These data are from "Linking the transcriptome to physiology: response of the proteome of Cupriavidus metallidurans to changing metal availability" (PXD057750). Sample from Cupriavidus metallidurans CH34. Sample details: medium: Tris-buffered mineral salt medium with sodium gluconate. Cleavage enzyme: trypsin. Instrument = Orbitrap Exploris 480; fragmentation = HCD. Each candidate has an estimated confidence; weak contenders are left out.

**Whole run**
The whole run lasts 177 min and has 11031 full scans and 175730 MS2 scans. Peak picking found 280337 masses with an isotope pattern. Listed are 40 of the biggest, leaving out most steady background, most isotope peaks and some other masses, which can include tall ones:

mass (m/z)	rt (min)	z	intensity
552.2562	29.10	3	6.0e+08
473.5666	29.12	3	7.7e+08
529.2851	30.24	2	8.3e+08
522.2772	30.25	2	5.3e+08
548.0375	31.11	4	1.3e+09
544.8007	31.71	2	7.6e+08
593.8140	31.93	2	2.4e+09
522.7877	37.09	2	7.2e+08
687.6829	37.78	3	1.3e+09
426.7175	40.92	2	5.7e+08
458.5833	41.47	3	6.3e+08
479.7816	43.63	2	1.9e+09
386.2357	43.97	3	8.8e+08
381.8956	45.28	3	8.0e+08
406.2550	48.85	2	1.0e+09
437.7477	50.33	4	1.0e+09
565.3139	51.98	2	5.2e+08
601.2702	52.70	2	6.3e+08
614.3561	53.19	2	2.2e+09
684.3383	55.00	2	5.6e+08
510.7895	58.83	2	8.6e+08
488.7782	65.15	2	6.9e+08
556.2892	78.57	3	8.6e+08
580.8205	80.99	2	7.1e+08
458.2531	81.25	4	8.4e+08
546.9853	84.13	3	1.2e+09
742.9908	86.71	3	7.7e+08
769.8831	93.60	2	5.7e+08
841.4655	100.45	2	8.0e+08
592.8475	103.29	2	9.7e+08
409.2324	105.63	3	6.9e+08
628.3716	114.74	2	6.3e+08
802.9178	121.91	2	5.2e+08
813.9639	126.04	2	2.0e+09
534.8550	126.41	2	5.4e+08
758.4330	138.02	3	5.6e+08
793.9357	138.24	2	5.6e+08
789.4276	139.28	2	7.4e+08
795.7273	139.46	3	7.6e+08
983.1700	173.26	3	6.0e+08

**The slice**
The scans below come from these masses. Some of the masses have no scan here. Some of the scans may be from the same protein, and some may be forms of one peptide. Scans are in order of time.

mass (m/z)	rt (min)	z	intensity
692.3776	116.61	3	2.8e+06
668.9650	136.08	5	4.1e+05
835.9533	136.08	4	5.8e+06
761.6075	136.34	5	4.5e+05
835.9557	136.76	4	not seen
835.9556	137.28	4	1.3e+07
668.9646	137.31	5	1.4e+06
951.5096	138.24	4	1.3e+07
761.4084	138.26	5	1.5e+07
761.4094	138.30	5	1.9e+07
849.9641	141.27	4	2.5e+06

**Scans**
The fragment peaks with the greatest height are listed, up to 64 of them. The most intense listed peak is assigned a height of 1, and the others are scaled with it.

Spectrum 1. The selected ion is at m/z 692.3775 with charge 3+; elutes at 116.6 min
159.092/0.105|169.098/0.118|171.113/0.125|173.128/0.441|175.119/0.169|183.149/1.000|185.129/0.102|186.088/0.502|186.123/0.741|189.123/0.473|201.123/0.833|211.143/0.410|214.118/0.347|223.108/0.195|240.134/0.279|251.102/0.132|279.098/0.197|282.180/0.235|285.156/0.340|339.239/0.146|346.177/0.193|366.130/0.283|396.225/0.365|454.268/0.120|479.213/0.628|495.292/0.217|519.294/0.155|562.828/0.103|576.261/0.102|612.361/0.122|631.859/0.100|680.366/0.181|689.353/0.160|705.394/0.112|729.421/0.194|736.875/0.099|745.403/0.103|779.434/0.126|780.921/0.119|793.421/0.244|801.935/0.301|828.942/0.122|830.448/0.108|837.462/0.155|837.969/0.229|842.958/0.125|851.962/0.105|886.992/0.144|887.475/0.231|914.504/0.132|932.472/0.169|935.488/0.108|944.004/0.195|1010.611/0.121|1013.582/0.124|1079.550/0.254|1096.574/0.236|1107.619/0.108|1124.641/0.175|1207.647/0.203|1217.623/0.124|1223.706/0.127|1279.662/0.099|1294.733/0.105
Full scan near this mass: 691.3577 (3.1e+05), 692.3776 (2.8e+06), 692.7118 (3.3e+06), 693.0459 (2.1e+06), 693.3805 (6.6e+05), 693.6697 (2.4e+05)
Sequence: LSYDPIKDFKPIANVANVA
Estimated confidence: 0.99
From: Extra-cytoplasmic Solute Receptor protein (bug, Q1LR19)
Fragment annotation: {"171.113": "y2-H2O+", "173.128": "a2+", "189.123": "y2+", "201.123": "b2+", "282.180": "internal PIA", "285.156": "y3-H2O+", "339.239": "internal PIK", "346.177": "b3-H2O+", "366.130": "internal SYD", "396.225": "internal PIAN", "454.268": "internal DPIK", "479.213": "b4+", "495.292": "internal PIANV", "519.294": "internal KDFK", "576.261": "b5+", "689.353": "b6+", "793.421": "b14-NH3++", "801.935": "b14++", "842.958": "b15-NH3++", "886.992": "b16++", "932.472": "b8+", "935.488": "b17-NH3++", "944.004": "b17++", "1079.550": "b9+", "1207.647": "b10+"}

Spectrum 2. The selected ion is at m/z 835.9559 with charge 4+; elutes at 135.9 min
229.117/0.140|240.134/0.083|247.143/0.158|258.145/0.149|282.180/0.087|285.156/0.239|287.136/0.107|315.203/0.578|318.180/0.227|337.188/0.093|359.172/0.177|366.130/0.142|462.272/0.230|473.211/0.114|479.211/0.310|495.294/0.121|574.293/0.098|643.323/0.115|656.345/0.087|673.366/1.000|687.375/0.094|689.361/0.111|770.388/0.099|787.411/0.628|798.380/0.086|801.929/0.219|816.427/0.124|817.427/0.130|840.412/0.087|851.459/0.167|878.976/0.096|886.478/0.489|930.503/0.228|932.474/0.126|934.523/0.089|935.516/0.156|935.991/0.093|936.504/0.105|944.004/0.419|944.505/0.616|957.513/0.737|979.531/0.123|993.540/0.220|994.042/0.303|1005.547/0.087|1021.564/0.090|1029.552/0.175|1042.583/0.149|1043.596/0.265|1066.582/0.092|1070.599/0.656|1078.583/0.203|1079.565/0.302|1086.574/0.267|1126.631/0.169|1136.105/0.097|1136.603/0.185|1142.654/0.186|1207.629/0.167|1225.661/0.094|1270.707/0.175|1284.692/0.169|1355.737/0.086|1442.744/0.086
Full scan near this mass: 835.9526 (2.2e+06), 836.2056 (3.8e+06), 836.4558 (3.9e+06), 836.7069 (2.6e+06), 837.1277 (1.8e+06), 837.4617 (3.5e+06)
Against scan 1, the neutral mass is about 1265.68 Da heavier. Shared peaks include that scan's b4+, b8+, b10+, b14++ and b17++.
Sequence: LSYDPIKDFKPIANVANVAN[+0.9840]VIAVNPNFPAK
Estimated confidence: 0.95
From: Extra-cytoplasmic Solute Receptor protein (bug, Q1LR19)
Fragment annotation: {"282.180": "internal PIA", "285.156": "internal ANV", "315.203": "y3+", "337.188": "y6++", "359.172": "internal PNF", "366.130": "internal SYD", "462.272": "y4+", "473.211": "internal NPNF", "479.211": "b4+", "495.294": "internal PIANV", "656.345": "y6-NH3+", "673.366": "y6+", "770.388": "y7-NH3+", "787.411": "y7+", "801.929": "b14++", "851.459": "b15++", "886.478": "y8+", "932.474": "b8+", "944.004": "b17++", "944.505": "b17++ isotope", "957.513": "y9+", "993.540": "b18++", "994.042": "b18++ isotope", "1070.599": "y10+", "1086.574": "b20++", "1136.105": "b21++", "1136.603": "b21++ isotope", "1207.629": "b10+", "1284.692": "y12+", "1355.737": "y13+"}

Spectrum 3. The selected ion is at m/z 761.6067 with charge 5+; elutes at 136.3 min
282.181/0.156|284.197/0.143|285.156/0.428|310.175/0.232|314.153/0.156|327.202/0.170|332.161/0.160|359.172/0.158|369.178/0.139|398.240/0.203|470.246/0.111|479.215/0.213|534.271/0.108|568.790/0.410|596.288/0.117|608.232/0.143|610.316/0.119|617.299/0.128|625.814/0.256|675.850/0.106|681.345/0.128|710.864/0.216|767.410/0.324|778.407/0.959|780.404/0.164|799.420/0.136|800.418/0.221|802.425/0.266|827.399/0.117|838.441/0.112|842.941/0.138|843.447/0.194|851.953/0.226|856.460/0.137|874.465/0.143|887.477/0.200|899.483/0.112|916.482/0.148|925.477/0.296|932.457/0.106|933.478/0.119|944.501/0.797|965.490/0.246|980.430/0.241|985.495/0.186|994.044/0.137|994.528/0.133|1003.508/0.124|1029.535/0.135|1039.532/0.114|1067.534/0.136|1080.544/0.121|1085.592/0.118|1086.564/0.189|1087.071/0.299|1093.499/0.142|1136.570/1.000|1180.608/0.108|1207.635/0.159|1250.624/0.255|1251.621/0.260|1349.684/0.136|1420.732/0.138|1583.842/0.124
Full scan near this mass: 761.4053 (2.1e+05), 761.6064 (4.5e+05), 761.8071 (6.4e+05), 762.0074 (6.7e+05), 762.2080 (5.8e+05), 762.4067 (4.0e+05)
Sequence: no peptide assigned

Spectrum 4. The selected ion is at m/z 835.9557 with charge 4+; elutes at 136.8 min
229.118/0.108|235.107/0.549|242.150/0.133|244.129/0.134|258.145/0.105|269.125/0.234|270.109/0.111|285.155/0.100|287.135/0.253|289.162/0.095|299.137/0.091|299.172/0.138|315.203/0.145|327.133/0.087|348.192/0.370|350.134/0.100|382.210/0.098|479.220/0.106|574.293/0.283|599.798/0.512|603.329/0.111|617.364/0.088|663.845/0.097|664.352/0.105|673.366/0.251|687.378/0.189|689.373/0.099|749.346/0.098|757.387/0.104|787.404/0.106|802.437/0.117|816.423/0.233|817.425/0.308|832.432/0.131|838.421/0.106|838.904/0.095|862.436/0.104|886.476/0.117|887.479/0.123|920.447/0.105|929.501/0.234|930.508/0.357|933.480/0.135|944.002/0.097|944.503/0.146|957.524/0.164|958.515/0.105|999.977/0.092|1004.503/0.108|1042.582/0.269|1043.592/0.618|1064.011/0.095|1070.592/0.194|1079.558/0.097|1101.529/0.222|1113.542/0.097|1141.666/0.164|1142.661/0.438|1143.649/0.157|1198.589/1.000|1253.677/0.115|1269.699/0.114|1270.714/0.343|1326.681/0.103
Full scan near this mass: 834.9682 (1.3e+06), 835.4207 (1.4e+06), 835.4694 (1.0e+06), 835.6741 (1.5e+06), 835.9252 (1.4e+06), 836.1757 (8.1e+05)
The same precursor as scan 2. A modification may sit on another residue here, which would move the fragments between the two sites. Shared peaks include that scan's b4+, y3+, y6+, y7+, y8+, y9+ and y10+.
Sequence: LSYDPIKDFKPIAN[+0.9840]VANVANVIAVNPNFPAK
Estimated confidence: 0.80
From: Extra-cytoplasmic Solute Receptor protein (bug, Q1LR19), if the peptide is right
Fragment annotation: {"315.203": "y3+", "479.220": "b4+", "673.366": "y6+", "787.404": "y7+", "802.437": "b14++", "886.476": "y8+", "887.479": "b16++", "944.503": "b17++", "957.524": "y9+", "1070.592": "y10+", "1079.558": "b9+", "1253.677": "y24-H2O++"}

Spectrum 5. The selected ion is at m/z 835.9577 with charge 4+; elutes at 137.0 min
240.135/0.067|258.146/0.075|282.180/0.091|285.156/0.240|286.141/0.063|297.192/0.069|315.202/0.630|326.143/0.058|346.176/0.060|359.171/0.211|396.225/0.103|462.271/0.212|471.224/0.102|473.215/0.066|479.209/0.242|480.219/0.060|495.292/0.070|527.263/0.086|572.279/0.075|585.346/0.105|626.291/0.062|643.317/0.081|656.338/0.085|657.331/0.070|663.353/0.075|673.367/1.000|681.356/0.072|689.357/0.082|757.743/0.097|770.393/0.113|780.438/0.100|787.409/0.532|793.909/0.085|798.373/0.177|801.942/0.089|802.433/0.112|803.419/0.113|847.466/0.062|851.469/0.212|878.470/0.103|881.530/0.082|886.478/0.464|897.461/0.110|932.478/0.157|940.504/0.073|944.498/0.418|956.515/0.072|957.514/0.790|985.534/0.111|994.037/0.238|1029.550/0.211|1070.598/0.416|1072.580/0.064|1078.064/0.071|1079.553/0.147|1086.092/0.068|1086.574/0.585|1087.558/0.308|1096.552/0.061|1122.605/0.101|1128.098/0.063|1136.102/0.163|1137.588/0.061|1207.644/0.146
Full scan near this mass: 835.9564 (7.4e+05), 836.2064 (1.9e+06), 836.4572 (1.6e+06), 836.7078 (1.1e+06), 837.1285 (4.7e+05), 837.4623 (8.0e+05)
The same precursor as scan 2. A modification may sit on another residue here, which would move the fragments between the two sites. Shared peaks include scan 2's b21++, y3+, y4+, y6+, y7+, y8+, y9+ and y10+.
Sequence: LSYDPIKDFKPIANVAN[+0.9840]VANVIAVNPNFPAK
Estimated confidence: 0.90
From: Extra-cytoplasmic Solute Receptor protein (bug, Q1LR19)
Fragment annotation: {"282.180": "internal PIA", "285.156": "internal ANV", "286.141": "internal VAN[+0.9840]", "297.192": "y3-H2O+", "315.202": "y3+", "326.143": "internal NPN", "346.176": "b3-H2O+", "359.171": "internal PNF", "396.225": "internal PIAN", "462.271": "y4+", "473.215": "internal NPNF", "479.209": "b4+", "495.292": "internal PIANV", "527.263": "internal PNFPA", "585.346": "y11++", "656.338": "y6-NH3+", "673.367": "y6+", "689.357": "b6+", "757.743": "b21+++", "770.393": "y7-NH3+", "787.409": "y7+", "801.942": "b14++", "851.469": "b15++", "878.470": "b16-NH3++", "886.478": "y8+", "932.478": "b8+", "940.504": "y9-NH3+", "944.498": "b17++", "957.514": "y9+", "985.534": "b18-NH3++", "994.037": "b18++", "1029.550": "b19++", "1070.598": "y10+", "1078.064": "b20-NH3++", "1079.553": "b9+", "1086.574": "b20++", "1136.102": "b21++", "1207.644": "b10+"}

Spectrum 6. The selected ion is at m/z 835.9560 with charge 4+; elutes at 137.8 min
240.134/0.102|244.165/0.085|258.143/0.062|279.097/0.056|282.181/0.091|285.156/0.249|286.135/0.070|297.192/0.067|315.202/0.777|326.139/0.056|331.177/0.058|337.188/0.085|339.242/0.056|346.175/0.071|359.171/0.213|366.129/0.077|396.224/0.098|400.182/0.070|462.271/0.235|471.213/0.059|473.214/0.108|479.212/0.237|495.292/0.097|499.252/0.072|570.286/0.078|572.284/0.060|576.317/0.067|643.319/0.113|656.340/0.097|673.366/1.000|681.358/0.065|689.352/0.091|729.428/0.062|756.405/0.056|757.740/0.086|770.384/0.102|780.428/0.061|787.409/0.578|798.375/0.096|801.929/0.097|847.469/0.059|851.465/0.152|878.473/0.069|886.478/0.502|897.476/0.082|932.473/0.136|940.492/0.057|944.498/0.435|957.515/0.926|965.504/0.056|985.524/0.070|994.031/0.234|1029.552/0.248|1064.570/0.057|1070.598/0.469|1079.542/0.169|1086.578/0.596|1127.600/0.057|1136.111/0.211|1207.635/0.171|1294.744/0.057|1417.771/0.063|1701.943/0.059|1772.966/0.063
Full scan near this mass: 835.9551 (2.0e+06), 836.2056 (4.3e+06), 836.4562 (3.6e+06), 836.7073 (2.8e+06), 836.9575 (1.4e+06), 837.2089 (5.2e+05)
Same precursor as scan 2, but 2 min later. A modification may sit on another residue here, which would move the fragments between the two sites. Shared peaks include that scan's y3+, y4+, y6+, y6++, y7+, y8+, y9+ and y10+.
Sequence: LSYDPIKDFKPIANVAN[+0.9840]VANVIAVNPNFPAK
Estimated confidence: 0.98
From: Extra-cytoplasmic Solute Receptor protein (bug, Q1LR19)
Fragment annotation: {"279.097": "internal YD", "282.181": "internal PIA", "285.156": "internal ANV", "297.192": "y3-H2O+", "315.202": "y3+", "337.188": "y6++", "339.242": "internal PIK", "346.175": "b3-H2O+", "359.171": "internal PNF", "366.129": "internal SYD", "396.224": "internal PIAN", "400.182": "internal NVAN[+0.9840]", "462.271": "y4+", "473.214": "internal NPNF", "479.212": "b4+", "495.292": "internal PIANV", "576.317": "y5+", "656.340": "y6-NH3+", "673.366": "y6+", "689.352": "b6+", "729.428": "internal PIKDFK", "757.740": "b21+++", "770.384": "y7-NH3+", "787.409": "y7+", "801.929": "b14++", "851.465": "b15++", "878.473": "b16-NH3++", "886.478": "y8+", "932.473": "b8+", "940.492": "y9-NH3+", "944.498": "b17++", "957.515": "y9+", "985.524": "b18-NH3++", "994.031": "b18++", "1029.552": "b19++", "1070.598": "y10+", "1079.542": "b9+", "1086.578": "b20++", "1127.600": "b21-NH3++", "1136.111": "b21++", "1207.635": "b10+", "1417.771": "b12+", "1772.966": "b16+"}

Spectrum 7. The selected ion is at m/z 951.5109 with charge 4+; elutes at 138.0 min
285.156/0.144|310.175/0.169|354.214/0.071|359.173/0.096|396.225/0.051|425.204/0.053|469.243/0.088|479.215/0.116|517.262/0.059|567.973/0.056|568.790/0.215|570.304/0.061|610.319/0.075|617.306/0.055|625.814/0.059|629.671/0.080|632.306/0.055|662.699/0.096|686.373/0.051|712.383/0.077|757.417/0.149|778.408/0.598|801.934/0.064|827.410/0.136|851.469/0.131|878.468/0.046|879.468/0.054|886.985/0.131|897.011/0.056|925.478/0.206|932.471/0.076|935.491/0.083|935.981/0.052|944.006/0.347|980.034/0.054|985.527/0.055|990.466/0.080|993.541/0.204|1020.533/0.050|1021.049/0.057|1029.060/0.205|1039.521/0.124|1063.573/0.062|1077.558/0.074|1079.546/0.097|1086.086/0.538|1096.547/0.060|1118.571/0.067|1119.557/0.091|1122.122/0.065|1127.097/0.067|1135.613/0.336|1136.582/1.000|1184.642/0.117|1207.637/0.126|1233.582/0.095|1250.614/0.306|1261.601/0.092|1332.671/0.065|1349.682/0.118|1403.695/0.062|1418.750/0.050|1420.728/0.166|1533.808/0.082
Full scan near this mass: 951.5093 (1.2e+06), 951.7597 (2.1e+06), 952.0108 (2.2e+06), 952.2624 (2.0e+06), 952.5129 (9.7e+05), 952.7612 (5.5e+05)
Against scan 1, this peptide measures about 1727.90 Da heavier. The peaks in common include scan 1's b4+, b8+, b9+, b10+, b14++, b16++ and b17++.
Sequence: LSYDPIKDFKPIANVANVANVIAVNPNFPAK[+57.0215]DYK
Estimated confidence: 0.90
From: Extra-cytoplasmic Solute Receptor protein (bug, Q1LR19)
Fragment annotation: {"285.156": "internal ANV", "310.175": "y2+", "354.214": "internal PAK[+57.0215]", "359.173": "internal PNF", "396.225": "internal PIAN", "425.204": "y3+", "469.243": "internal PAK[+57.0215]D", "479.215": "b4+", "567.973": "b15+++", "568.790": "y9++", "610.319": "y4+", "617.306": "y10-NH3++", "625.814": "y10++", "629.671": "b17+++", "632.306": "internal PAK[+57.0215]DY", "662.699": "b18+++", "686.373": "b19+++", "712.383": "internal PNFPAK[+57.0215]", "757.417": "b21+++", "778.408": "y6+", "801.934": "b14++", "851.469": "b15++", "878.468": "b16-NH3++", "886.985": "b16++", "925.478": "y7+", "932.471": "b8+", "935.491": "b17-NH3++", "944.006": "b17++", "993.541": "b18++", "1020.533": "b19-NH3++", "1029.060": "b19++", "1039.521": "y8+", "1077.558": "b20-NH3++", "1079.546": "b9+", "1086.086": "b20++", "1118.571": "y9-H2O+", "1119.557": "y9-NH3+", "1127.097": "b21-NH3++", "1135.613": "b21++", "1136.582": "y9+", "1184.642": "y22-H2O++", "1207.637": "b10+", "1233.582": "y10-NH3+", "1250.614": "y10+", "1332.671": "y11-NH3+", "1349.682": "y11+", "1403.695": "y12-NH3+", "1420.728": "y12+", "1533.808": "y13+"}

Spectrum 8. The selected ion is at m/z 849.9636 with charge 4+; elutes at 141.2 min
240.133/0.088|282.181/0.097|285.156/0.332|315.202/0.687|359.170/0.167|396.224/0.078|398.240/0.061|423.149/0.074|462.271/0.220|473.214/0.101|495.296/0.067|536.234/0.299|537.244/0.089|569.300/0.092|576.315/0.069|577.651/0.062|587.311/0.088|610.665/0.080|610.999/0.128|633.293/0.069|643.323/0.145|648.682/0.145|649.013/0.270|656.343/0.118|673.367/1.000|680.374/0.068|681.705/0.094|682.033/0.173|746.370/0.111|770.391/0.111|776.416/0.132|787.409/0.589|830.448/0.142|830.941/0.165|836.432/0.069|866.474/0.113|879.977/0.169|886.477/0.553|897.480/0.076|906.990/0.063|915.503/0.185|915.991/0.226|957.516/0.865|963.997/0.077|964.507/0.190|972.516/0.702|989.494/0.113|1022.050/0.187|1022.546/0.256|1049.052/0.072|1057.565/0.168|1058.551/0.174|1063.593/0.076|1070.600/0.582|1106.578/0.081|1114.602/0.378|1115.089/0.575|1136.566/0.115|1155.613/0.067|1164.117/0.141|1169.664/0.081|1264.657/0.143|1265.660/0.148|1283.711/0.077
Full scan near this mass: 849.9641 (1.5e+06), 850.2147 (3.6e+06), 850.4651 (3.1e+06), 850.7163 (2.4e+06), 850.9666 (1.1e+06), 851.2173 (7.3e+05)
Compared with scan 5, this peptide measures about 56.02 Da heavier. The peaks in common include scan 5's y3+, y4+, y6+, y7+, y8+, y9+ and y10+. Moved by the same mass, divided by the ion's charge: scan 5's b17++ to 972.516, b18++ to 1022.050, b19++ to 1057.565, b20++ to 1114.602, b21++ to 1164.117.
Sequence: [+57.0215]-LSYDPIKDFKPIANVANVANVIAVNPNFPAK
Estimated confidence: 0.55
Alternative assignments: LSYD[+57.0215]PIKDFKPIANVANVANVIAVNPNFPAK [0.05]
The fragments leave the site open.
From: Extra-cytoplasmic Solute Receptor protein (bug, Q1LR19), if the peptide is right
Fragment annotation, assuming the first: {"240.133": "b2-H2O+", "282.181": "internal PIA", "285.156": "internal ANV", "315.202": "y3+", "359.170": "internal PNF", "396.224": "internal PIAN", "398.240": "internal IANV", "462.271": "y4+", "473.214": "internal NPNF", "495.296": "internal PIANV", "536.234": "b4+", "576.315": "y5+", "610.665": "b16+++", "610.999": "b16+++ isotope", "633.293": "b5+", "648.682": "b17+++", "649.013": "b17+++ isotope", "656.343": "y6-NH3+", "673.367": "y6+", "681.705": "b18+++", "682.033": "b18+++ isotope", "746.370": "b6+", "770.391": "y7-NH3+", "776.416": "b21+++", "787.409": "y7+", "830.448": "b14++", "879.977": "b15++", "886.477": "y8+", "906.990": "b16-NH3++", "915.503": "b16++", "957.516": "y9+", "963.997": "b17-NH3++", "972.516": "b17++", "989.494": "b8+", "1022.050": "b18++", "1022.546": "b18++ isotope", "1049.052": "b19-NH3++", "1057.565": "b19++", "1070.600": "y10+", "1114.602": "b20++", "1136.566": "b9+", "1155.613": "b21-NH3++", "1164.117": "b21++", "1169.664": "y11+", "1264.657": "b10+", "1265.660": "b10+ isotope", "1283.711": "y12+"}

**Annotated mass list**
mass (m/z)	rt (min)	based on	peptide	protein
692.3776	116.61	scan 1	LSYDPIKDFKPIANVANVA	bug
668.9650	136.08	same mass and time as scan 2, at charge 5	LSYDPIKDFKPIANVANVAN[+0.9840]VIAVNPNFPAK	bug
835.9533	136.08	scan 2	LSYDPIKDFKPIANVANVAN[+0.9840]VIAVNPNFPAK	bug
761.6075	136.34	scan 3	unassigned	-
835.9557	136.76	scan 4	LSYDPIKDFKPIAN[+0.9840]VANVANVIAVNPNFPAK (uncertain)	bug, if the peptide is right
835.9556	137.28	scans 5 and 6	LSYDPIKDFKPIANVAN[+0.9840]VANVIAVNPNFPAK	bug
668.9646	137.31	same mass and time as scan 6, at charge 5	LSYDPIKDFKPIANVAN[+0.9840]VANVIAVNPNFPAK	bug
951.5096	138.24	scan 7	LSYDPIKDFKPIANVANVANVIAVNPNFPAK[+57.0215]DYK	bug
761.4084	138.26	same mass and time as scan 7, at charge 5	LSYDPIKDFKPIANVANVANVIAVNPNFPAK[+57.0215]DYK	bug
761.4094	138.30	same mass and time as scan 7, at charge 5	LSYDPIKDFKPIANVANVANVIAVNPNFPAK[+57.0215]DYK	bug
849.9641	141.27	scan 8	[+57.0215]-LSYDPIKDFKPIANVANVANVIAVNPNFPAK (uncertain)	bug, if the peptide is right

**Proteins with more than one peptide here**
- Scans 1, 2, 5, 6 and 7: 3 peptides of Extra-cytoplasmic Solute Receptor protein (bug, Q1LR19). These scans cover residues 109-142 of its 326 residues. Scans 4 and 8 may belong here too.